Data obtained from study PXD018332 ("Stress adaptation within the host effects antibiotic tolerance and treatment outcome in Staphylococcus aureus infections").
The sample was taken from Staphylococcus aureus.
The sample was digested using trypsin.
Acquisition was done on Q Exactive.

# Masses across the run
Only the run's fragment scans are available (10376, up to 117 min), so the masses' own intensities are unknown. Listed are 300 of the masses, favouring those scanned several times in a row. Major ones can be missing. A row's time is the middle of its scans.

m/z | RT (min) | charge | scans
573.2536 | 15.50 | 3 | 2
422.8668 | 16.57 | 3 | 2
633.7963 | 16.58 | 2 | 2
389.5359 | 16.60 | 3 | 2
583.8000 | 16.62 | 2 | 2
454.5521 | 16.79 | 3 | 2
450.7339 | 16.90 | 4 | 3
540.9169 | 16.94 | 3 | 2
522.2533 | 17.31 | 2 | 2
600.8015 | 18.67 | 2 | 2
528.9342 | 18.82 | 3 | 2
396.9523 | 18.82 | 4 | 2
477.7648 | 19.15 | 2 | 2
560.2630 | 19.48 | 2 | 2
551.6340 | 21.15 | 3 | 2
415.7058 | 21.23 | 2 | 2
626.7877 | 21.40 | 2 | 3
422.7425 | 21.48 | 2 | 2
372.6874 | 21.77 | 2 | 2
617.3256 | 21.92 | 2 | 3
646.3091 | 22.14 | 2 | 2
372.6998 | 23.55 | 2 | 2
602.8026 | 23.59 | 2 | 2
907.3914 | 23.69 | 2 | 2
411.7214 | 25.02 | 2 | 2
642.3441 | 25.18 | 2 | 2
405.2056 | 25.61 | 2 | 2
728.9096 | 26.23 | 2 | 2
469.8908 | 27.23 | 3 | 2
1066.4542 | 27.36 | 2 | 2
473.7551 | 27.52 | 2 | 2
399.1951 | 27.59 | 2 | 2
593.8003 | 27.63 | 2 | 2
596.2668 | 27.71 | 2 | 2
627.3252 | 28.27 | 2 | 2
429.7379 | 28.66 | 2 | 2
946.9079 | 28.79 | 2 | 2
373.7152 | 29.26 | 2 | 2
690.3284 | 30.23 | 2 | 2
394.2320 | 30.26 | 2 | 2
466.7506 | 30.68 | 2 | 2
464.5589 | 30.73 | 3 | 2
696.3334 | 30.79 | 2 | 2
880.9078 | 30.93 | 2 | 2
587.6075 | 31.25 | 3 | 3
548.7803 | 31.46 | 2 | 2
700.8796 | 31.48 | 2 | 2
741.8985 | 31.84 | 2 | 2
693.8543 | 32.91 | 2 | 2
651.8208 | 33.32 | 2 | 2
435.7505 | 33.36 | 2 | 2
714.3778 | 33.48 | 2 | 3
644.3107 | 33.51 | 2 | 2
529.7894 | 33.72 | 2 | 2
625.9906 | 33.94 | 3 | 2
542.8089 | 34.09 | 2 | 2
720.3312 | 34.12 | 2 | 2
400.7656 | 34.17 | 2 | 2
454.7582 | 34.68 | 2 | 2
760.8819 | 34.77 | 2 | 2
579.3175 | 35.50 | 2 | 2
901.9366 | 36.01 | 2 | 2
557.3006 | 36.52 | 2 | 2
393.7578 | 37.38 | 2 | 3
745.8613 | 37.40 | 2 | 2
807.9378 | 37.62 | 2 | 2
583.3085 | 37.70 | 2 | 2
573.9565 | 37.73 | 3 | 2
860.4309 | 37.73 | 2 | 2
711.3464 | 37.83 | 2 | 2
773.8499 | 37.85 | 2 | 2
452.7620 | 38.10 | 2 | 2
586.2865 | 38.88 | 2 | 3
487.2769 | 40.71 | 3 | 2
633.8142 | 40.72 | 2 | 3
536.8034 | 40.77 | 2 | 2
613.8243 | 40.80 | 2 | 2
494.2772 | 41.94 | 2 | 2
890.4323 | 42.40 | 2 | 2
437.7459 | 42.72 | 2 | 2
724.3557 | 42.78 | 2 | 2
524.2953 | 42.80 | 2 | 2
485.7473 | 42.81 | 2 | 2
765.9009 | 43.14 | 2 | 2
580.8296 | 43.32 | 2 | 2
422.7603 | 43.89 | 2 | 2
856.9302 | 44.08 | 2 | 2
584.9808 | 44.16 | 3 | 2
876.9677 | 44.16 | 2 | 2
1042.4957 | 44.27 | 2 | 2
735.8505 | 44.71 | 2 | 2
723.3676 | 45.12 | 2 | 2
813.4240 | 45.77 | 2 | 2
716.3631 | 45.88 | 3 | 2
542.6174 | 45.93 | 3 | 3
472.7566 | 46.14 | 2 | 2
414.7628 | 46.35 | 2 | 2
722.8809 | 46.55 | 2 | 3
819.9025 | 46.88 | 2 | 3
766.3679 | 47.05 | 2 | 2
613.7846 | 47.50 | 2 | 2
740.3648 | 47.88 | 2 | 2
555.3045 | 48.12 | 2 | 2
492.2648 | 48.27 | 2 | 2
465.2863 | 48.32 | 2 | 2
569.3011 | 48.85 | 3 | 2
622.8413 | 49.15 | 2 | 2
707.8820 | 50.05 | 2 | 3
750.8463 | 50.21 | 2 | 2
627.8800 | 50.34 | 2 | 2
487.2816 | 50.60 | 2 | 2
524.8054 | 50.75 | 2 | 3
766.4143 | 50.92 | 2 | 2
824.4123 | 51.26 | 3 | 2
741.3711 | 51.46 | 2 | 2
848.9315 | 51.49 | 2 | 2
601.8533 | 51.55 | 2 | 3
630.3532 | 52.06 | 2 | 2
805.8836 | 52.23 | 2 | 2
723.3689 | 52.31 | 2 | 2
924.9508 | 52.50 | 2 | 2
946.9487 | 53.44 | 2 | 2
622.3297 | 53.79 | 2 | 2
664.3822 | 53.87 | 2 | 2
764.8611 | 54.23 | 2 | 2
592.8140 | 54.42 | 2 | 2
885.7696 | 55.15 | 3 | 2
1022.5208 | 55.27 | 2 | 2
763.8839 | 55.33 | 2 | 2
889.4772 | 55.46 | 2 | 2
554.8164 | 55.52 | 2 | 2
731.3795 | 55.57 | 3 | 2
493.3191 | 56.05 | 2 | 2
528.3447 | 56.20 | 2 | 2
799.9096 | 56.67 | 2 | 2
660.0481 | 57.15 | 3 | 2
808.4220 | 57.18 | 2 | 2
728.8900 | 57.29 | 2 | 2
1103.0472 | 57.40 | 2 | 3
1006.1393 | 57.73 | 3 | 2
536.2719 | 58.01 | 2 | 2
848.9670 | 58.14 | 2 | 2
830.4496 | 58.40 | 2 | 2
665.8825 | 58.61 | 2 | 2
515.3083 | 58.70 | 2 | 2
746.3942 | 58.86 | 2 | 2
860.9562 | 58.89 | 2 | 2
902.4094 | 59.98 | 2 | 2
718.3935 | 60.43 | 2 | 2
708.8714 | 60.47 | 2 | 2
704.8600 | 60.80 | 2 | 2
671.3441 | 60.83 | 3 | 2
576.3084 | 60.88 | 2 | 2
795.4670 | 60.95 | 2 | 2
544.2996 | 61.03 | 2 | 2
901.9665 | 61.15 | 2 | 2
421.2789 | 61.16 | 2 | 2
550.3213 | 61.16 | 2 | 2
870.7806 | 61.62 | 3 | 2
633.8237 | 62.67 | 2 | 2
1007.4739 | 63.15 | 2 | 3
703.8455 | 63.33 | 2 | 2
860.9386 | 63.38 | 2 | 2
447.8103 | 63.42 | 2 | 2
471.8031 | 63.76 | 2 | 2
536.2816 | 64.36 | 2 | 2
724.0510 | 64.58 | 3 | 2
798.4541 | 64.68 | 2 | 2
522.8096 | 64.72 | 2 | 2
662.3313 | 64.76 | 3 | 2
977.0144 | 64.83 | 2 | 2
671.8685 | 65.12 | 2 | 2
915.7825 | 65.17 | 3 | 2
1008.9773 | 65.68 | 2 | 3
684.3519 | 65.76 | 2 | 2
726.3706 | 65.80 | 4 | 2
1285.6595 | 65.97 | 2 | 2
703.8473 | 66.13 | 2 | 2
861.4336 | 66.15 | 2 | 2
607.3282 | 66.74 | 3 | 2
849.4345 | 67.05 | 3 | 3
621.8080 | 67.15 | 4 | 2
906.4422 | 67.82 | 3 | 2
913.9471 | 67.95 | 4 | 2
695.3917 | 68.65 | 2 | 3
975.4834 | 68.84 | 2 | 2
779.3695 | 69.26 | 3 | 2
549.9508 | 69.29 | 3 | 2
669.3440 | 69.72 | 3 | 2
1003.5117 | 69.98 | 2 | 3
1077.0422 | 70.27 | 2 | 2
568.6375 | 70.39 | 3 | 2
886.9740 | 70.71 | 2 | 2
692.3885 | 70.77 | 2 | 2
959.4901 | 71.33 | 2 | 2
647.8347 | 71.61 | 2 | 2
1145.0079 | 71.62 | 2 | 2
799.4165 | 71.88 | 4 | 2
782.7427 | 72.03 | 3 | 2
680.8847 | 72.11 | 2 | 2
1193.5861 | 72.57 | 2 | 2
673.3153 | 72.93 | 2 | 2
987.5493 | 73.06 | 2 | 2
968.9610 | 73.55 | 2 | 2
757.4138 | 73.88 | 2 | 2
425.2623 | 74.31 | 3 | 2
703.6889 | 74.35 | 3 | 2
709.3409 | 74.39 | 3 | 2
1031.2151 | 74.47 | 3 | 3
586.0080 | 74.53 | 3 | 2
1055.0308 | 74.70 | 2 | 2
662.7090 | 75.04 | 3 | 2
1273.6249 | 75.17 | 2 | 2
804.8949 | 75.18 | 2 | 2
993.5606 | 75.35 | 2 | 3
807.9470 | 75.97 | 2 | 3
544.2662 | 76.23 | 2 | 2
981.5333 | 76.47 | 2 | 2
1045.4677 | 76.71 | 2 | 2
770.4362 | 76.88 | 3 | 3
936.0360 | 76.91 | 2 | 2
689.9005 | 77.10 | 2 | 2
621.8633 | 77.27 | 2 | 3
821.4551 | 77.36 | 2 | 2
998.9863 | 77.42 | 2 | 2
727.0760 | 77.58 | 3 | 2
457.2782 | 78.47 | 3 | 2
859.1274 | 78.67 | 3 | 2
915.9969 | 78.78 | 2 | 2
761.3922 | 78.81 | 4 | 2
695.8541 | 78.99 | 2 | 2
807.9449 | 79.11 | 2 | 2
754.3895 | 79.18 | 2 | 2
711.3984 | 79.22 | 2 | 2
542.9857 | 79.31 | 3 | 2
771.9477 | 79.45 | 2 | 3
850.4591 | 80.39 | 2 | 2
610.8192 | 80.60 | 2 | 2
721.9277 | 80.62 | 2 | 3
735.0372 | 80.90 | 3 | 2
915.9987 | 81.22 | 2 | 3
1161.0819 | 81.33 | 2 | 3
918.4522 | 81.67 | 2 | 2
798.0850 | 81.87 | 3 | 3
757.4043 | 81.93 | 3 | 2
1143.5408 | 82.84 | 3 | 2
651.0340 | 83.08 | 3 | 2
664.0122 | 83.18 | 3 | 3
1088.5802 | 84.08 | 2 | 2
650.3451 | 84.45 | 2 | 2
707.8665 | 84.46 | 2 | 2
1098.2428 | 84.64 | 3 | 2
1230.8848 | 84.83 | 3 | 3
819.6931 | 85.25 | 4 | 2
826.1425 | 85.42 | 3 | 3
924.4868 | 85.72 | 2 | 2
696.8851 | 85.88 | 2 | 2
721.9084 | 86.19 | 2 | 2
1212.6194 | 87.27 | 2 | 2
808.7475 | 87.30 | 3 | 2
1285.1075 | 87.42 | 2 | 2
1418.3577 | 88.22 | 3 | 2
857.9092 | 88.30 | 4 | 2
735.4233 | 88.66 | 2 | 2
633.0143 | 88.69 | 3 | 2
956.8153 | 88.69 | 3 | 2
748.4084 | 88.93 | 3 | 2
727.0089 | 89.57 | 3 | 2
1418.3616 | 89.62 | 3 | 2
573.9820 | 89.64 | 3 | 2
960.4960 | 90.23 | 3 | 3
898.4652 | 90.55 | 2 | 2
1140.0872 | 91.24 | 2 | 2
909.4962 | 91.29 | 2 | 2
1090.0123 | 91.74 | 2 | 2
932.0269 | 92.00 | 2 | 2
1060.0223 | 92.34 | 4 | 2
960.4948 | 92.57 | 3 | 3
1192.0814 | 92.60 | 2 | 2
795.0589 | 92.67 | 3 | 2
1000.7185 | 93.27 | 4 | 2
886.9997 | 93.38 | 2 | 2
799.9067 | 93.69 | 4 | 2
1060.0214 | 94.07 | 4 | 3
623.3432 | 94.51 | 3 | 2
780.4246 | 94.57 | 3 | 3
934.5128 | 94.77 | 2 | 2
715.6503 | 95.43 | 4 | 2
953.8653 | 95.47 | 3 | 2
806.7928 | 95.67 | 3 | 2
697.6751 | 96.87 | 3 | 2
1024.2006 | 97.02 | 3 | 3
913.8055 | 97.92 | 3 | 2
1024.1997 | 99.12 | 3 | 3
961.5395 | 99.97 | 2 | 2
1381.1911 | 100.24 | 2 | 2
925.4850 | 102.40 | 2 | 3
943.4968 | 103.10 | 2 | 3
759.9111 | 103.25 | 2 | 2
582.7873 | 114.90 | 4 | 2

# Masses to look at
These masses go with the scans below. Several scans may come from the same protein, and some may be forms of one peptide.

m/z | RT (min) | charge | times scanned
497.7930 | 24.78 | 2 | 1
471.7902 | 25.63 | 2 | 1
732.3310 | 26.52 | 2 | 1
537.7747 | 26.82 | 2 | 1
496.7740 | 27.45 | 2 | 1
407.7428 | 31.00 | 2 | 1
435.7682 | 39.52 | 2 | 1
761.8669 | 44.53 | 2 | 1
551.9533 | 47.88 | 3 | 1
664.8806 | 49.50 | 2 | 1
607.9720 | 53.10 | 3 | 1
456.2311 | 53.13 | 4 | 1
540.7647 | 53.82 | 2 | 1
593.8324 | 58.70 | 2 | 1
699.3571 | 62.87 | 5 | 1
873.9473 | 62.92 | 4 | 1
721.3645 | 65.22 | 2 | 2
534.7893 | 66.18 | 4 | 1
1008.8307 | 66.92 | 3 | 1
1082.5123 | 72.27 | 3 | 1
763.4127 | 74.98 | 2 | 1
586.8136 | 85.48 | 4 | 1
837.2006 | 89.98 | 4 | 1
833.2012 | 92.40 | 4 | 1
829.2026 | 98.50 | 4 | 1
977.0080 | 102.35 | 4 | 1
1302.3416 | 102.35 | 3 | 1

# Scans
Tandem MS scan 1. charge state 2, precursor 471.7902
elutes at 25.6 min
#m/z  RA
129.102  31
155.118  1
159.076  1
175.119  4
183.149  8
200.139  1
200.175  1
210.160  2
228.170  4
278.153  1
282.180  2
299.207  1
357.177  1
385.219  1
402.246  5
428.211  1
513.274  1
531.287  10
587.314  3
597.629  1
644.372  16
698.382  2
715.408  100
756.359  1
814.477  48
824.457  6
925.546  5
Ion assignments: {"175.12": "y1+", "402.25": "y3+", "531.29": "y4+", "644.37": "y5+", "715.41": "y6+", "814.48": "y7+", "228.17": "b2+", "299.21": "b3+", "385.22": "y3-NH3+", "513.27": "y4-H2O+", "698.38": "y6-NH3+", "210.16": "b2-H2O+", "282.18": "b3-NH3+", "200.18": "a2+", "357.18": "int. IEN", "428.21": "int. AIEN"}
Peptide: KVAIENLR
Confidence: high, 99%

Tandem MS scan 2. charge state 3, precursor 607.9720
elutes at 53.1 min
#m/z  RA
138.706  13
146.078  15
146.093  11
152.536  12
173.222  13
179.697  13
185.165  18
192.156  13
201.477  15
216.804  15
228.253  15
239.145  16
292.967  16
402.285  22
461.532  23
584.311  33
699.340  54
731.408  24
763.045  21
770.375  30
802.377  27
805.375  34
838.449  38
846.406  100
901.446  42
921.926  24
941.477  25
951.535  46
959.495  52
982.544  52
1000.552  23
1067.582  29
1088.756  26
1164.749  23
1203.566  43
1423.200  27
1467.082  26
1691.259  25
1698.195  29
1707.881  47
Ion assignments: {"584.31": "y5+", "699.34": "y6+", "846.41": "y7+", "959.50": "y8+", "1203.57": "y10+", "805.38": "y14++", "941.48": "y8-H2O+", "185.17": "a2+"}
Peptide: IVATSFDEIFDGKDHK
Confidence: fairly high, 90%

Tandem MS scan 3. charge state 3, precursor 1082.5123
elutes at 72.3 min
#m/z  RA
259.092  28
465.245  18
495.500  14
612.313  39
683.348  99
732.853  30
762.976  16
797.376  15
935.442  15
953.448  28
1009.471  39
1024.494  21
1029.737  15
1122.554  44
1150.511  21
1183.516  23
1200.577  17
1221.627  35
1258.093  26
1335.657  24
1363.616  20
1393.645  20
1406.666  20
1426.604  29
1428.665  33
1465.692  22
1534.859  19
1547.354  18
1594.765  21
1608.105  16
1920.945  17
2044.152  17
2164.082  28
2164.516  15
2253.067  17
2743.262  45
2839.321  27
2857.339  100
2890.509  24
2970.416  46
Ion assignments: {"1426.60": "y12+", "465.25": "b4+", "612.31": "b5+", "683.35": "b6+", "1009.47": "b9+", "1122.55": "b10+", "1221.63": "b11+", "1335.66": "b12+", "732.85": "b13++", "797.38": "b14++", "1024.49": "b18++", "2743.26": "b24+", "1428.67": "b25++", "259.09": "y2-H2O+", "1363.62": "b24-NH3++", "2839.32": "b25-NH3+"}
Peptide: HIDVFAPNDIVNEELINNDHVDDNLIEE
Confidence: fairly high, 90%

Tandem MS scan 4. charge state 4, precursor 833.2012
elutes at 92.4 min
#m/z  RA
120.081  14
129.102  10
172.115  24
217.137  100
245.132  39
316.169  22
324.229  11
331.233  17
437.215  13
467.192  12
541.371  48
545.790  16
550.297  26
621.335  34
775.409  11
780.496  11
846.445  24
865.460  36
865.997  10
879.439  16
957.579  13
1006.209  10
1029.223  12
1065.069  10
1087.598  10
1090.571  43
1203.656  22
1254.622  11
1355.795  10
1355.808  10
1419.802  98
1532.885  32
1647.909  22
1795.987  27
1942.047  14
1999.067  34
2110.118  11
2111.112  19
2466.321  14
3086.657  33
Ion assignments: {"331.23": "y3+", "541.37": "y5+", "957.58": "y9+", "1419.80": "y13+", "1532.89": "y14+", "1647.91": "y15+", "1942.05": "y17+", "1999.07": "y18+", "1029.22": "y28+++", "245.13": "b2+", "316.17": "b3+", "865.46": "b8+", "1090.57": "b10+", "545.79": "b10++", "1203.66": "b11+", "129.10": "y1-H2O+", "780.50": "y8-CH4SO+", "1355.81": "y13-CH4SO+", "2110.12": "y19-NH3+", "217.14": "a2+", "324.23": "int. IPI", "437.22": "int. DLHA", "467.19": "int. GFFD", "120.08": "Imm-F", "2111.11": "y19-NH3+ isotope"}
Peptide: MIALDLHAPQIQGFFDIPIDHLM(+15.99)GVPILAK
Confidence: fairly high, 90%

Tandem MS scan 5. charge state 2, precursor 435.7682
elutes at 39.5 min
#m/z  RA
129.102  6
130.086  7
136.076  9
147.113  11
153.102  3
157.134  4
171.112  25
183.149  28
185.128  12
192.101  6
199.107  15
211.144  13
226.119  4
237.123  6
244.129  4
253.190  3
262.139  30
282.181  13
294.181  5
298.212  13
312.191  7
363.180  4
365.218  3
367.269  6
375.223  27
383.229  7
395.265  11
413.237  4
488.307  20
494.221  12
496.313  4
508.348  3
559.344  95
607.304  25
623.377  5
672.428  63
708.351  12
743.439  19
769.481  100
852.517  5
Ion assignments: {"147.11": "y1+", "262.14": "y2+", "375.22": "y3+", "488.31": "y4+", "559.34": "y5+", "672.43": "y6+", "769.48": "y7+", "199.11": "b2+", "312.19": "b3+", "383.23": "b4+", "496.31": "b5+", "129.10": "y1-H2O+", "130.09": "y1-NH3+", "244.13": "y2-H2O+", "294.18": "b3-H2O+", "365.22": "b4-H2O+", "171.11": "a2+", "157.13": "int. IA-CO", "183.15": "int. PI-CO", "185.13": "int. IA", "211.14": "int. PI", "282.18": "int. PIA", "298.21": "int. IAI", "395.27": "int. PIAI", "413.24": "int. AIID", "508.35": "int. PIAII", "623.38": "int. PIAIID"}
Peptide: TPIAIIDK
Confidence: high, 99%
Probable second peptide in the scan: YTLMMGR, charge 2, m/z 436.21; its peaks: y3+ 363.18, y4+ 494.22, y5+ 607.30, y6+ 708.35

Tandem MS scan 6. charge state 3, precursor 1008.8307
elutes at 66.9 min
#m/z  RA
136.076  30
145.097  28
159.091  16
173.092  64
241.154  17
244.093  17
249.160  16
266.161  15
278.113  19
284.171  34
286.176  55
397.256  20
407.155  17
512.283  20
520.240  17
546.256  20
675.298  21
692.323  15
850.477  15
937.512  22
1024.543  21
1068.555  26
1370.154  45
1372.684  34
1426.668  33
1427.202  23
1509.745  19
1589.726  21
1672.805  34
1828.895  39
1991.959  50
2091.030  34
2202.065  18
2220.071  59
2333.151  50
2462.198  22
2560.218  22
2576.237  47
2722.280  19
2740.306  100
Ion assignments: {"284.17": "y2+", "397.26": "y3+", "512.28": "y4+", "1024.54": "y9+", "1372.68": "y12+", "1509.75": "y13+", "1672.81": "y14+", "1828.90": "y16+", "1991.96": "y17+", "2091.03": "y18+", "2220.07": "y19+", "2333.15": "y20+", "2462.20": "y21+", "2576.24": "y22+", "1370.15": "y23++", "173.09": "b2+", "286.18": "b3+", "692.32": "b6+", "266.16": "y2-H2O+", "2202.07": "y19-H2O+", "2722.28": "y23-NH3+", "546.26": "b5-NH3+", "675.30": "b6-NH3+", "145.10": "a2+", "244.09": "int. NE", "278.11": "int. YN", "407.16": "int. YNE", "520.24": "int. IYNE", "136.08": "Imm-Y"}
Peptide: TAIYNEIEVYGVYHGYQGLLNDDIHK
Confidence: high, 99%
Probable second peptide in the scan: VAAWYDNEMSYTAQLVR, charge 2, m/z 1008.98; its peaks: y7+ 850.48, y8+ 937.51, y9+ 1068.56, y12+ 1426.67, y13+ 1589.73

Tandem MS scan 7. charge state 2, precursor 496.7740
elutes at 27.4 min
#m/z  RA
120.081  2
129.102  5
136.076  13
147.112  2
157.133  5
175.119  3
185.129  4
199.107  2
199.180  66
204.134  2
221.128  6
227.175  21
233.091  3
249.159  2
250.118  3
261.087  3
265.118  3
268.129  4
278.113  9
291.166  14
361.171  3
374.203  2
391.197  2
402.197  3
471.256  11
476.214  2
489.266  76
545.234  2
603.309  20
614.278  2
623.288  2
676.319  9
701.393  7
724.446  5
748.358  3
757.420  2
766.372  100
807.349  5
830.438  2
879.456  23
Ion assignments: {"147.11": "y1+", "204.13": "y2+", "291.17": "y3+", "489.27": "y5+", "603.31": "y6+", "766.37": "y7+", "879.46": "y8+", "227.18": "b2+", "129.10": "y1-H2O+", "374.20": "y4-H2O+", "471.26": "y5-H2O+", "748.36": "y7-H2O+", "199.18": "a2+", "199.11": "int. PT", "250.12": "int. YN-CO", "278.11": "int. YN", "391.20": "int. IYN", "476.21": "int. YNPT", "136.08": "Imm-Y"}
Peptide: IIYNPTSGK
Confidence: high, 99%

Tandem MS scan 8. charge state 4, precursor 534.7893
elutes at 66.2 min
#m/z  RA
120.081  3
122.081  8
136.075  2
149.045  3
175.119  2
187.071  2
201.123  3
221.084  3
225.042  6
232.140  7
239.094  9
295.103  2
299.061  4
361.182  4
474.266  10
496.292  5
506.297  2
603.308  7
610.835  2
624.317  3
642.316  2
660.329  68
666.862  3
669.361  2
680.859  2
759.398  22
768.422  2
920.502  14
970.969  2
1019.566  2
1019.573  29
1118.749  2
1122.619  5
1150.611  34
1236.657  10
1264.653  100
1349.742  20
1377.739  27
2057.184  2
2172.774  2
Ion assignments: {"175.12": "y1+", "232.14": "y2+", "361.18": "y3+", "474.27": "y4+", "603.31": "y5+", "660.33": "y6+", "759.40": "y7+", "920.50": "b8+", "1019.57": "b9+", "1150.61": "b10+", "1264.65": "b11+", "1377.74": "b12+", "642.32": "y6-H2O+", "624.32": "b11-NH3++", "680.86": "b12-NH3++", "1122.62": "a10+", "1236.66": "a11+", "1349.74": "a12+", "187.07": "int. GE"}
Peptide: RPRPNVAEVMNIVGEIEGR
Confidence: high, 99%

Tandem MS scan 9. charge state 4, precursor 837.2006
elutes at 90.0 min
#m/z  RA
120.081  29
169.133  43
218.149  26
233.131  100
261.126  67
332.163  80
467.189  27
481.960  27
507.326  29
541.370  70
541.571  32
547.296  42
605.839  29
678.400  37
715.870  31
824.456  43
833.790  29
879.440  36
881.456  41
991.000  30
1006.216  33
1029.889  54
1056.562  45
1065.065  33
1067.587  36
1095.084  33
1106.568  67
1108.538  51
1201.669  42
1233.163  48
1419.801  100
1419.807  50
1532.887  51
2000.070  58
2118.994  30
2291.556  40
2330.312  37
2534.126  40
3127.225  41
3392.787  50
Relative to scan 4, this peptide measures about 16.00 Da heavier. Shared peaks include scan 4's y5+, y13+ and y14+. Shifted by that mass: scan 4's b2+ to 261.13, b3+ to 332.16, b8+ to 881.46, b10+ to 1106.57.
Ion assignments: {"218.15": "y2+", "541.37": "y5+", "1419.80": "y13+", "1532.89": "y14+", "824.46": "y15++", "1233.16": "y22++", "261.13": "b2+", "332.16": "b3+", "881.46": "b8+", "1106.57": "b10+", "233.13": "a2+", "467.19": "int. GFFD", "120.08": "Imm-F"}
Peptide: M(+15.99)IALDLHAPQIQGFFDIPIDHLM(+15.99)GVPILAK
Confidence: fairly high, 90%

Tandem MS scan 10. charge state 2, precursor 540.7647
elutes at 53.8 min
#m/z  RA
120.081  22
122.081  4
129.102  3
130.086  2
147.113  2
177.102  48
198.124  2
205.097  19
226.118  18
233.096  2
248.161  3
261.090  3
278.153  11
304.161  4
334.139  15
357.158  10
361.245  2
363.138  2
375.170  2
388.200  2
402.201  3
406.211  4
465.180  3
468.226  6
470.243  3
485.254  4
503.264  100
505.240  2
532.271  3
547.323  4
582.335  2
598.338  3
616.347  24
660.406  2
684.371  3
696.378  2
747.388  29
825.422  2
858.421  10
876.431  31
Ion assignments: {"147.11": "y1+", "278.15": "y2+", "406.21": "y3+", "503.26": "y4+", "616.35": "y5+", "747.39": "y6+", "876.43": "y7+", "205.10": "b2+", "334.14": "b3+", "465.18": "b4+", "129.10": "y1-H2O+", "130.09": "y1-NH3+", "388.20": "y3-H2O+", "485.25": "y4-H2O+", "858.42": "y7-H2O+", "177.10": "a2+", "198.12": "int. PQ-CO", "226.12": "int. PQ", "233.10": "int. EM-CO", "261.09": "int. EM", "357.16": "int. PQM", "470.24": "int. MLPQ", "120.08": "Imm-F"}
Peptide: GFEMLPQMK
Confidence: high, 99%

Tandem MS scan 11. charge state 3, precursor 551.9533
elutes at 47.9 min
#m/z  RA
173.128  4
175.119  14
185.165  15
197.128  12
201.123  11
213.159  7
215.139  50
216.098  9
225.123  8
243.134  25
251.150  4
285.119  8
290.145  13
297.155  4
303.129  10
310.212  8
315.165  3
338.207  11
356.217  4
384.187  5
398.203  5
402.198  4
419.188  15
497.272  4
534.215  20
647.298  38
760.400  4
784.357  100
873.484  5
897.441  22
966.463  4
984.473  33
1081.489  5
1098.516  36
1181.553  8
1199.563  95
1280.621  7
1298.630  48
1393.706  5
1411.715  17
Ion assignments: {"175.12": "y1+", "290.15": "y2+", "419.19": "y3+", "534.22": "y4+", "647.30": "y5+", "784.36": "y6+", "897.44": "y7+", "984.47": "y8+", "1098.52": "y9+", "1199.56": "y10+", "1298.63": "y11+", "1411.72": "y12+", "243.13": "b2+", "356.22": "b3+", "966.46": "y8-H2O+", "1081.49": "y9-NH3+", "1181.55": "y10-H2O+", "1280.62": "y11-H2O+", "1393.71": "y12-H2O+", "225.12": "b2-H2O+", "338.21": "b3-H2O+", "215.14": "a2+", "173.13": "int. VT-CO", "185.17": "int. IV-CO", "201.12": "int. VT", "213.16": "int. IV", "216.10": "int. TN", "251.15": "int. IH", "285.12": "int. TNS-H2O", "297.16": "int. VTN-H2O", "303.13": "int. TNS", "315.17": "int. VTN", "402.20": "int. VTNS"}
Peptide: ELIVTNSIHLDEDR
Confidence: high, 99%

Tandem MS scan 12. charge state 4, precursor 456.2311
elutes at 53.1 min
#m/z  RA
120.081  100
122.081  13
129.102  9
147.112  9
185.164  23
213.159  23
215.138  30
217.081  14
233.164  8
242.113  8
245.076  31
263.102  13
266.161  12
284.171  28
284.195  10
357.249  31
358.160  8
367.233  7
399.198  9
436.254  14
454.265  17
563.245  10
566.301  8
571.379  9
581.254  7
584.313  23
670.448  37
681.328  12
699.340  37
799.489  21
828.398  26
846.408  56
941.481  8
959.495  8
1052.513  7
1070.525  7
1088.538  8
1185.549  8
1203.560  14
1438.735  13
Same neutral mass as scan 2, at another charge and at about the same time. Recurring here: that scan's y5+, y6+, y7+, y8+ and y10+.
Ion assignments: {"147.11": "y1+", "284.17": "y2+", "399.20": "y3+", "584.31": "y5+", "699.34": "y6+", "846.41": "y7+", "959.50": "y8+", "1088.54": "y9+", "1203.56": "y10+", "213.16": "b2+", "284.20": "b3+", "129.10": "y1-H2O+", "266.16": "y2-H2O+", "566.30": "y5-H2O+", "681.33": "y6-H2O+", "828.40": "y7-H2O+", "941.48": "y8-H2O+", "1070.53": "y9-H2O+", "1185.55": "y10-H2O+", "367.23": "b4-H2O+", "454.27": "b5-H2O+", "185.16": "a2+", "217.08": "int. DE-CO", "245.08": "int. DE", "263.10": "int. FD", "358.16": "int. DEI", "120.08": "Imm-F"}
Peptide: IVATSFDEIFDGKDHK
Confidence: high, 99%
Probable second peptide in the scan: IEVTIPLK, charge 2, m/z 456.79; its peaks: y3+ 357.25, y5+ 571.38, y6+ 670.45, y7+ 799.49

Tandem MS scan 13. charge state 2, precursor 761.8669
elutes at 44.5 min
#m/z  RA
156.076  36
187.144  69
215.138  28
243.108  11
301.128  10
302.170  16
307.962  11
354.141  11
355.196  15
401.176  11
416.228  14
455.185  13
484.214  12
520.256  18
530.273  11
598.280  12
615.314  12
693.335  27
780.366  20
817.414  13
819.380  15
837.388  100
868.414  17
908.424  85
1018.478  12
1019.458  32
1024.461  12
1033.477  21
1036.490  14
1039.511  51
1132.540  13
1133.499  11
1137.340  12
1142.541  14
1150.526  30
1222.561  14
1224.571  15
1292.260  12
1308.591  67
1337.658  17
Ion assignments: {"156.08": "y1+", "416.23": "y3+", "530.27": "y4+", "693.34": "y5+", "780.37": "y6+", "837.39": "y7+", "908.42": "y8+", "1036.49": "y9+", "1150.53": "y10+", "1308.59": "y12+", "215.14": "b2+", "302.17": "b3+", "615.31": "b6+", "819.38": "y7-H2O+", "1018.48": "y9-H2O+", "1019.46": "y9-NH3+", "1133.50": "y10-NH3+", "355.20": "b4-H2O+", "598.28": "b6-NH3+", "187.14": "a2+", "243.11": "int. NQ", "401.18": "int. SANQ"}
Peptide: TISANQAGSYNFIH
Confidence: high, 99%

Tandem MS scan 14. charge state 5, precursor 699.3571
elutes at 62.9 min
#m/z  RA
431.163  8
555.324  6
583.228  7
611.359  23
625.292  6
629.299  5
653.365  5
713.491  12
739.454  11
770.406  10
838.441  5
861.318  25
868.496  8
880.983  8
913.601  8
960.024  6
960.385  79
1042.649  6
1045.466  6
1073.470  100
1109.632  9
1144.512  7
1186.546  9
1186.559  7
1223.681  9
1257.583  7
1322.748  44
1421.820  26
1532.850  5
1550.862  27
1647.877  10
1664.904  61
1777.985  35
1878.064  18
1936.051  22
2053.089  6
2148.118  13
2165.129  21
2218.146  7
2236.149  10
Ion assignments: {"611.36": "y5+", "739.45": "y6+", "868.50": "y7+", "1109.63": "y10+", "555.32": "y10++", "1223.68": "y11+", "1322.75": "y12+", "1421.82": "y13+", "1550.86": "y14+", "1664.90": "y15+", "1777.99": "y16+", "1936.05": "y18+", "2165.13": "y21+", "2236.15": "y22+", "583.23": "b5+", "861.32": "b7+", "431.16": "b7++", "960.39": "b8+", "1073.47": "b9+", "1186.56": "b10+", "1257.58": "b11+", "629.30": "b11++", "653.37": "y12-NH3++", "1532.85": "y14-H2O+", "1647.88": "y15-NH3+", "880.98": "y16-NH3++", "960.02": "y18-NH3++", "2218.15": "y22-H2O+"}
Peptide: AMHENYDVLIAAGGDGTLNEVVNGIAEKPNRPK
Confidence: high, 99%

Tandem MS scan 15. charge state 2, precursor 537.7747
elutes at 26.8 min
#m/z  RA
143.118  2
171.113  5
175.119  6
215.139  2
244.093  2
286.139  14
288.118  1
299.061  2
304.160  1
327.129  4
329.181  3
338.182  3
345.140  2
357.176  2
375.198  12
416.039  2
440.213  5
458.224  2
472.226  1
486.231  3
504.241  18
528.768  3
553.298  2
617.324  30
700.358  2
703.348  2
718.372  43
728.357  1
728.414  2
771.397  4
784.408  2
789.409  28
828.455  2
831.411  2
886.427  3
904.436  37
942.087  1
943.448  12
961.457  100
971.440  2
Ion assignments: {"175.12": "y1+", "304.16": "y2+", "375.20": "y3+", "504.24": "y4+", "617.32": "y5+", "718.37": "y6+", "789.41": "y7+", "904.44": "y8+", "961.46": "y9+", "171.11": "b2+", "286.14": "b3+", "357.18": "b4+", "458.22": "b5+", "486.23": "y4-H2O+", "886.43": "y8-H2O+", "943.45": "y9-H2O+", "472.23": "y9-H2O++", "440.21": "b5-H2O+", "553.30": "b6-H2O+", "143.12": "a2+", "329.18": "a4+", "528.77": "precursor-H2O++", "215.14": "int. TL", "244.09": "int. GDA", "288.12": "int. DAT", "345.14": "int. GDAT"}
Peptide: IGDATLEAER
Confidence: high, 99%

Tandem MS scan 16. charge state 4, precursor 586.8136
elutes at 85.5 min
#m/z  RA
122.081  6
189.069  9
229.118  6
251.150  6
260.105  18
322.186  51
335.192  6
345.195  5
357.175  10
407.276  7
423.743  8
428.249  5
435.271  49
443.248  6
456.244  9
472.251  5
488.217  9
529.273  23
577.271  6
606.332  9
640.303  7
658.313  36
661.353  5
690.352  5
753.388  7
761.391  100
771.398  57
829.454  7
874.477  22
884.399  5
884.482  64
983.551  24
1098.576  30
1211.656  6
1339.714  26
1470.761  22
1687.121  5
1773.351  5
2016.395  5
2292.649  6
Ion assignments: {"335.19": "y3+", "472.25": "y4+", "529.27": "y5+", "658.31": "y6+", "771.40": "y7+", "884.48": "y8+", "983.55": "y9+", "1098.58": "y10+", "1211.66": "y11+", "606.33": "y11++", "1339.71": "y13+", "1470.76": "y14+", "322.19": "b3+", "435.27": "b4+", "761.39": "b7+", "874.48": "b8+", "640.30": "y6-H2O+", "753.39": "y7-H2O+", "661.35": "y13-H2O++", "407.28": "a4+", "189.07": "int. MG", "229.12": "int. DI", "251.15": "int. LH", "260.11": "int. MGA", "357.18": "int. GALD"}
Peptide: ALHIPNDIMGALDVIIEGHSTK
Confidence: high, 99%

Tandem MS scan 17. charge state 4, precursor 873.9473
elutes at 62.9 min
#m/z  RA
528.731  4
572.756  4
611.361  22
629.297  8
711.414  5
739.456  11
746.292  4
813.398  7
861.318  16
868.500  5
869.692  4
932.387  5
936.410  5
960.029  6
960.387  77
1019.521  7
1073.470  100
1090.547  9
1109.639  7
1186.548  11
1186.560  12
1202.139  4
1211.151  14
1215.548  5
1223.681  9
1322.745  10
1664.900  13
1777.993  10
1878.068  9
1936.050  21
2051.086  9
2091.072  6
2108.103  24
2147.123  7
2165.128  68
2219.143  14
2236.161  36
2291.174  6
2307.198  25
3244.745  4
The same neutral mass as scan 14, at another charge and at about the same time. Shared peaks include that scan's y10+, y11+, y12+, y15+, y16+, y18+, y21+ and y22+.
Ion assignments: {"611.36": "y5+", "739.46": "y6+", "868.50": "y7+", "1109.64": "y10+", "1223.68": "y11+", "1322.75": "y12+", "711.41": "y13++", "1664.90": "y15+", "1777.99": "y16+", "1936.05": "y18+", "2051.09": "y19+", "2108.10": "y20+", "2165.13": "y21+", "2236.16": "y22+", "2307.20": "y23+", "746.29": "b6+", "861.32": "b7+", "960.39": "b8+", "1073.47": "b9+", "1186.56": "b10+", "629.30": "b11++", "2091.07": "y20-NH3+", "2147.12": "y21-H2O+", "2219.14": "y22-NH3+", "1202.14": "y24-NH3++", "528.73": "b9-NH3++", "932.39": "a8+", "869.69": "precursor-NH3++++"}
Peptide: AMHENYDVLIAAGGDGTLNEVVNGIAEKPNRPK
Confidence: high, 99%

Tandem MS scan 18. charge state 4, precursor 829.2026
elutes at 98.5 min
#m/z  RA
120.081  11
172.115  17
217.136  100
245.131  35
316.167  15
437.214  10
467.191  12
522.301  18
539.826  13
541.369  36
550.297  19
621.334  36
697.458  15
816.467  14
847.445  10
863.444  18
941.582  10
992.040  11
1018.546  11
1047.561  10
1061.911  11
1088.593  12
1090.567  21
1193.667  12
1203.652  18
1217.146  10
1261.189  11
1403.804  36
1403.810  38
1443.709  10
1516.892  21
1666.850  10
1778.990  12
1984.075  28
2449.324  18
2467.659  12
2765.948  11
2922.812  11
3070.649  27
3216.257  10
Relative to scan 4, this peptide measures about 15.99 Da lighter. Shared peaks include that scan's b2+, b3+, b10+, b11+ and y5+. Moved by the same mass: scan 4's y9+ to 941.58, y13+ to 1403.81, y14+ to 1516.89.
Ion assignments: {"541.37": "y5+", "697.46": "y7+", "941.58": "y9+", "539.83": "y10++", "1193.67": "y11+", "1403.81": "y13+", "1516.89": "y14+", "816.47": "y15++", "1778.99": "y16+", "992.04": "y18++", "2449.32": "y22+", "245.13": "b2+", "316.17": "b3+", "1090.57": "b10+", "1203.65": "b11+", "1047.56": "y19-NH3++", "847.45": "b8-H2O+", "217.14": "a2+", "437.21": "int. DLHA", "467.19": "int. GFFD", "120.08": "Imm-F"}
Peptide: MIALDLHAPQIQGFFDIPIDHLMGVPILAK
Confidence: high, 99%

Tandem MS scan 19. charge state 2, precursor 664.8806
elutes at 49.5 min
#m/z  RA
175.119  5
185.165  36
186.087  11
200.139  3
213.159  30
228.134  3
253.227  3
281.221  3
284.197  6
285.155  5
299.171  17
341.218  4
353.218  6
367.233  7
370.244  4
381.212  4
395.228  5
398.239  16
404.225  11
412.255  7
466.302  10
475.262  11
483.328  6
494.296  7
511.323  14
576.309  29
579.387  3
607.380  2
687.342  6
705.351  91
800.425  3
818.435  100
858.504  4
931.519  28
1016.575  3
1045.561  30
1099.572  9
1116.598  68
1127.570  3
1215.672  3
Ion assignments: {"175.12": "y1+", "404.23": "y4+", "475.26": "y5+", "576.31": "y6+", "705.35": "y7+", "818.44": "y8+", "931.52": "y9+", "1045.56": "y10+", "1116.60": "y11+", "1215.67": "y12+", "213.16": "b2+", "284.20": "b3+", "398.24": "b4+", "511.32": "b5+", "687.34": "y7-H2O+", "800.43": "y8-H2O+", "1099.57": "y11-NH3+", "381.21": "b4-NH3+", "494.30": "b5-NH3+", "607.38": "b6-NH3+", "185.17": "a2+", "370.24": "a4+", "483.33": "a5+", "186.09": "int. AN", "200.14": "int. NL-CO", "228.13": "int. NL", "285.16": "int. VAN", "299.17": "int. ANL", "341.22": "int. NLI", "412.26": "int. ANLI"}
Peptide: LVANLIETAGATR
Confidence: high, 99%

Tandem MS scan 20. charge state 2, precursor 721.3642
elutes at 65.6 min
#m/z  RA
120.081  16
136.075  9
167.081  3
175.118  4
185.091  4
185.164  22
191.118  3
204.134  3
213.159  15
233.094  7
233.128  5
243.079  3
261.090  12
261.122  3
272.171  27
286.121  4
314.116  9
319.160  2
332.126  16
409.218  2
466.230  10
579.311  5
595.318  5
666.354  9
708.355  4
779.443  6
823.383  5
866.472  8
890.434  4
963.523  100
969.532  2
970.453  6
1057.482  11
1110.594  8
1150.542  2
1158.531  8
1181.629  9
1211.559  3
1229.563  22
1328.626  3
Against scan 2, this peptide measures about 380.18 Da lighter. Moved by the same mass: that scan's y5+ to 204.13 (y2+ here), y6+ to 319.16 (y3+ here), y7+ to 466.23 (y4+ here), y8+ to 579.31 (y5+ here), y10+ to 823.38 (y7+ here).
Ion assignments: {"204.13": "y2+", "319.16": "y3+", "466.23": "y4+", "579.31": "y5+", "708.36": "y6+", "823.38": "y7+", "970.45": "y8+", "1057.48": "y9+", "1158.53": "y10+", "1229.56": "y11+", "1328.63": "y12+", "213.16": "b2+", "1211.56": "y11-H2O+", "185.16": "a2+", "120.08": "Imm-F"}
Peptide: IVATSFDEIFDGK
Confidence: high, 99%

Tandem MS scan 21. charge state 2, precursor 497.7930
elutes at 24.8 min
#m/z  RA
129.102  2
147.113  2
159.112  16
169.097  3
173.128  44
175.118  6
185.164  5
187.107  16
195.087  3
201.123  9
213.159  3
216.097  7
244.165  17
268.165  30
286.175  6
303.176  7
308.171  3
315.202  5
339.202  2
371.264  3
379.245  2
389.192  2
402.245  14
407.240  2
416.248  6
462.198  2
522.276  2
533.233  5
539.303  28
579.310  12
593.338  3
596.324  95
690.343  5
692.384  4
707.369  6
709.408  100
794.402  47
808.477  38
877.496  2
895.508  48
Ion assignments: {"175.12": "y1+", "303.18": "y2+", "402.25": "y3+", "539.30": "y4+", "596.32": "y5+", "709.41": "y6+", "808.48": "y7+", "895.51": "y8+", "187.11": "b2+", "286.18": "b3+", "593.34": "b6+", "522.28": "y4-NH3+", "692.38": "y6-NH3+", "877.50": "y8-H2O+", "169.10": "b2-H2O+", "268.17": "b3-H2O+", "159.11": "a2+", "185.16": "int. VL-CO", "195.09": "int. GH", "213.16": "int. VL", "308.17": "int. LGH", "407.24": "int. VLGH"}
Peptide: VSVLGHVQR
Confidence: high, 99%

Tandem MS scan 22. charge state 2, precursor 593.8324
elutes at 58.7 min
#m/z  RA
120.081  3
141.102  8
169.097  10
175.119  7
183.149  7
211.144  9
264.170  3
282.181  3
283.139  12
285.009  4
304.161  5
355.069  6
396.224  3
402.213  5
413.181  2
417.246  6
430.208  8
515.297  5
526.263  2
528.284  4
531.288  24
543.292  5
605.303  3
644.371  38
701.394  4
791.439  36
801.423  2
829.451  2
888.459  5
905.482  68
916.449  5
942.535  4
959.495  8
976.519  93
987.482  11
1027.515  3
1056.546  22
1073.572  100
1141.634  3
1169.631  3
Ion assignments: {"175.12": "y1+", "304.16": "y2+", "417.25": "y3+", "531.29": "y4+", "644.37": "y5+", "791.44": "y6+", "905.48": "y7+", "976.52": "y8+", "1073.57": "y9+", "211.14": "b2+", "282.18": "b3+", "396.22": "b4+", "543.29": "b5+", "888.46": "y7-NH3+", "959.50": "y8-NH3+", "1056.55": "y9-NH3+", "528.28": "y9-H2O++", "264.17": "b3-H2O+", "526.26": "b5-NH3+", "183.15": "a2+", "515.30": "a5+", "141.10": "int. PA-CO", "169.10": "int. PA", "283.14": "int. PAN", "430.21": "int. PANF", "120.08": "Imm-F"}
Peptide: LPANFLNLER
Confidence: high, 99%

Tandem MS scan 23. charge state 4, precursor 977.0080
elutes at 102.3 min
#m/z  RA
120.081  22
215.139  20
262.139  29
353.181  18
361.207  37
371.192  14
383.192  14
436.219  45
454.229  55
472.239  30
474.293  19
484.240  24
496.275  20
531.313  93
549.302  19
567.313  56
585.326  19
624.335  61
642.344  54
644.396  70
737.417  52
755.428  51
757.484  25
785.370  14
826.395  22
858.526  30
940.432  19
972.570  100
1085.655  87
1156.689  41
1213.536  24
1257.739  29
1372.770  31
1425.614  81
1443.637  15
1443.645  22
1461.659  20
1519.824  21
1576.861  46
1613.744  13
Ion assignments: {"262.14": "y2+", "361.21": "y3+", "474.29": "y4+", "531.31": "y5+", "644.40": "y6+", "757.48": "y7+", "858.53": "y8+", "972.57": "y9+", "1085.66": "y10+", "1156.69": "y11+", "1257.74": "y12+", "1372.77": "y13+", "1519.82": "y14+", "1576.86": "y15+", "371.19": "b3+", "472.24": "b4+", "585.33": "b5+", "642.34": "b6+", "755.43": "b7+", "353.18": "b3-H2O+", "454.23": "b4-H2O+", "567.31": "b5-H2O+", "624.34": "b6-H2O+", "737.42": "b7-H2O+", "215.14": "a2+", "484.24": "int. PGTID", "120.08": "Imm-F"}
Peptide: EIQTIGIPGTIDNDINGTDFTIGFDTALNTIIGLVDK
Confidence: high, 99%

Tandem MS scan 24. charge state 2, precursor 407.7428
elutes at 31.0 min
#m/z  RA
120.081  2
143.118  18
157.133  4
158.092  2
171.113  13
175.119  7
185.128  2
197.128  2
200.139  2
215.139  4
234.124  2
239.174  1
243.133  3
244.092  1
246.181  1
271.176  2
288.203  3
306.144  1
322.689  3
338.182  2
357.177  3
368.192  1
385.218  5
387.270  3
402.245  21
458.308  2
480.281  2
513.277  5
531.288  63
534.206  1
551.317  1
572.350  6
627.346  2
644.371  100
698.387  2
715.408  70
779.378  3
Compared with scan 1, the neutral mass is about 128.09 Da lighter. Recurring here: scan 1's y1+, y3+, y4+, y5+ and y6+. Moved by the same mass: scan 1's b3+ to 171.11 (b2+ here).
Ion assignments: {"175.12": "y1+", "288.20": "y2+", "402.25": "y3+", "531.29": "y4+", "644.37": "y5+", "322.69": "y5++", "715.41": "y6+", "171.11": "b2+", "158.09": "y1-NH3+", "271.18": "y2-NH3+", "385.22": "y3-NH3+", "513.28": "y4-H2O+", "627.35": "y5-NH3+", "698.39": "y6-NH3+", "143.12": "a2+", "157.13": "int. AI-CO", "185.13": "int. AI", "215.14": "int. IE-CO", "243.13": "int. IE", "244.09": "int. EN", "357.18": "int. IEN"}
Peptide: VAIENLR
Confidence: high, 98%

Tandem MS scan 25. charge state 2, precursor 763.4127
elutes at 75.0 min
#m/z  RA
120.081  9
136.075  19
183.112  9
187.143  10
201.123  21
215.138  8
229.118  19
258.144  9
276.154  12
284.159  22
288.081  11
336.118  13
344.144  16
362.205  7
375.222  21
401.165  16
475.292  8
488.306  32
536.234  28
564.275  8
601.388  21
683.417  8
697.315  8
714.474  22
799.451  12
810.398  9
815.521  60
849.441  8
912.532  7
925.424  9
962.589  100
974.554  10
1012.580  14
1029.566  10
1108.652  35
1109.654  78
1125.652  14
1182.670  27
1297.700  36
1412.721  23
Ion assignments: {"276.15": "y2+", "375.22": "y3+", "488.31": "y4+", "601.39": "y5+", "714.47": "y6+", "815.52": "y7+", "962.59": "y8+", "1125.65": "y9+", "1182.67": "y10+", "1297.70": "y11+", "1412.72": "y12+", "229.12": "b2+", "344.14": "b3+", "401.17": "b4+", "925.42": "b8+", "258.14": "y2-H2O+", "201.12": "a2+", "187.14": "int. TL-CO", "215.14": "int. TL", "288.08": "int. DDG", "336.12": "int. DGY", "362.21": "int. FTL", "475.29": "int. FTLI", "120.08": "Imm-F", "136.08": "Imm-Y"}
Peptide: LDDGYFTLIIVEK
Confidence: high, 99%

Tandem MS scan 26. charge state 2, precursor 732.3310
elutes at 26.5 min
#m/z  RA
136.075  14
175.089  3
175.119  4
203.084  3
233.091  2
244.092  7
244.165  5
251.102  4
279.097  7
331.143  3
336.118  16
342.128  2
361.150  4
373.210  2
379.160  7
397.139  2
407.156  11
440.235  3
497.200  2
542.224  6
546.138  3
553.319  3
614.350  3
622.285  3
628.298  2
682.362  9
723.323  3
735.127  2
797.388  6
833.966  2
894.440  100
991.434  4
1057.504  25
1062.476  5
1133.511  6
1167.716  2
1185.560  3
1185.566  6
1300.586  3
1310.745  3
Ion assignments: {"175.12": "y1+", "440.24": "y3+", "553.32": "y4+", "682.36": "y5+", "797.39": "y6+", "894.44": "y7+", "1057.50": "y8+", "1185.57": "y10+", "1300.59": "y11+", "279.10": "b2+", "336.12": "b3+", "407.16": "b4+", "251.10": "a2+", "379.16": "a4+", "723.32": "precursor-H2O++", "244.09": "int. DGA", "342.13": "int. PDE", "136.08": "Imm-Y"}
Peptide: YDGAYPDEIQHR
Confidence: high, 99%

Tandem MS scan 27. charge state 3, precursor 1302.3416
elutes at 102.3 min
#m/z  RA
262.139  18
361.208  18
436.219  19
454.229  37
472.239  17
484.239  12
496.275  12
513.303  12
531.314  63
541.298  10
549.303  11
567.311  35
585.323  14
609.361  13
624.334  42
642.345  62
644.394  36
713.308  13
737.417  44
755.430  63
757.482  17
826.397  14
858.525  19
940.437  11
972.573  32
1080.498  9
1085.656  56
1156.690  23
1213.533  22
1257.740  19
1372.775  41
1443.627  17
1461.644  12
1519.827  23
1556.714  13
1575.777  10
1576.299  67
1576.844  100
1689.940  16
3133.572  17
The same neutral mass as scan 23, in a different charge state and at about the same time. Shared peaks include scan 23's y8+, y9+, y10+, y11+, y12+, y13+, y14+ and y15+.
Ion assignments: {"262.14": "y2+", "361.21": "y3+", "531.31": "y5+", "644.39": "y6+", "757.48": "y7+", "858.53": "y8+", "972.57": "y9+", "1085.66": "y10+", "1156.69": "y11+", "1257.74": "y12+", "1372.78": "y13+", "1519.83": "y14+", "1576.84": "y15+", "1689.94": "y16+", "1575.78": "y30++", "472.24": "b4+", "585.32": "b5+", "642.35": "b6+", "755.43": "b7+", "513.30": "y5-H2O+", "3133.57": "y30-NH3+", "454.23": "b4-H2O+", "567.31": "b5-H2O+", "624.33": "b6-H2O+", "737.42": "b7-H2O+", "484.24": "int. PGTID"}
Peptide: EIQTIGIPGTIDNDINGTDFTIGFDTALNTIIGLVDK
Confidence: high, 99%

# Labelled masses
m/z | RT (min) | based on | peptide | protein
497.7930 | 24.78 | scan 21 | VSVLGHVQR | pfkA
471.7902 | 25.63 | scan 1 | KVAIENLR | pfkA
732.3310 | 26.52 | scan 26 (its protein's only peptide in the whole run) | YDGAYPDEIQHR | GTP diphosphokinase (A0AAW4Y4V8) (rests on one peptide)
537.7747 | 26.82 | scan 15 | IGDATLEAER | dagK
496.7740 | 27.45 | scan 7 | IIYNPTSGK | dagK
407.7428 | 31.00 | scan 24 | VAIENLR | pfkA
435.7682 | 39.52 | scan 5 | TPIAIIDK | prs
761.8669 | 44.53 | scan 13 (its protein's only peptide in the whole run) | TISANQAGSYNFIH | ssaA1 (rests on one peptide)
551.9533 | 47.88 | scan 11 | ELIVTNSIHLDEDR | prs
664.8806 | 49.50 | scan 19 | LVANLIETAGATR | prs
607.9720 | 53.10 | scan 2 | IVATSFDEIFDGKDHK | pfkA
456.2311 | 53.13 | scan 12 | IVATSFDEIFDGKDHK | pfkA
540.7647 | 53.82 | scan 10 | GFEMLPQMK | dagK
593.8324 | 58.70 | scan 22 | LPANFLNLER | dagK
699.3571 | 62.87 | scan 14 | AMHENYDVLIAAGGDGTLNEVVNGIAEKPNRPK | dagK
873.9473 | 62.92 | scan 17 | AMHENYDVLIAAGGDGTLNEVVNGIAEKPNRPK | dagK
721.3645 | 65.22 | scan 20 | IVATSFDEIFDGK | pfkA
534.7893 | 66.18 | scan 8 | RPRPNVAEVMNIVGEIEGR | prs
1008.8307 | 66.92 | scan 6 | TAIYNEIEVYGVYHGYQGLLNDDIHK | pfkA
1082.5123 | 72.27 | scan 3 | HIDVFAPNDIVNEELINNDHVDDNLIEE | dagK
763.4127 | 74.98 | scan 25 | LDDGYFTLIIVEK | dagK
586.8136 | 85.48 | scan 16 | ALHIPNDIMGALDVIIEGHSTK | dagK
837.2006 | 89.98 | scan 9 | M(+15.99)IALDLHAPQIQGFFDIPIDHLM(+15.99)GVPILAK | prs
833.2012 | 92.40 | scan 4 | MIALDLHAPQIQGFFDIPIDHLM(+15.99)GVPILAK | prs
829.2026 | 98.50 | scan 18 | MIALDLHAPQIQGFFDIPIDHLMGVPILAK | prs
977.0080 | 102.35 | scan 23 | EIQTIGIPGTIDNDINGTDFTIGFDTALNTIIGLVDK | pfkA
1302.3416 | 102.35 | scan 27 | EIQTIGIPGTIDNDINGTDFTIGFDTALNTIIGLVDK | pfkA

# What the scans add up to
- Scans 1, 2, 6, 12, 20, 21, 23, 24 and 27: 7 peptides of ATP-dependent 6-phosphofructokinase (pfkA, P65694). These scans cover residues 26-51, 83-90, 118-154, 246-254 and 293-308 of its 322 residues.
- Scans 3, 7, 10, 14, 15, 16, 17, 22 and 25: 8 peptides of Diacylglycerol kinase (dagK, Q99SY8). These scans cover residues 7-15, 44-86, 101-122, 166-174, 214-226 and 278-315 of its 315 residues.
- Scans 4, 5, 8, 9, 11, 18 and 19: 5 peptides of Ribose-phosphate pyrophosphokinase (prs, P65236). These scans cover residues 118-160, 195-202, 204-222 and 276-289 of its 321 residues.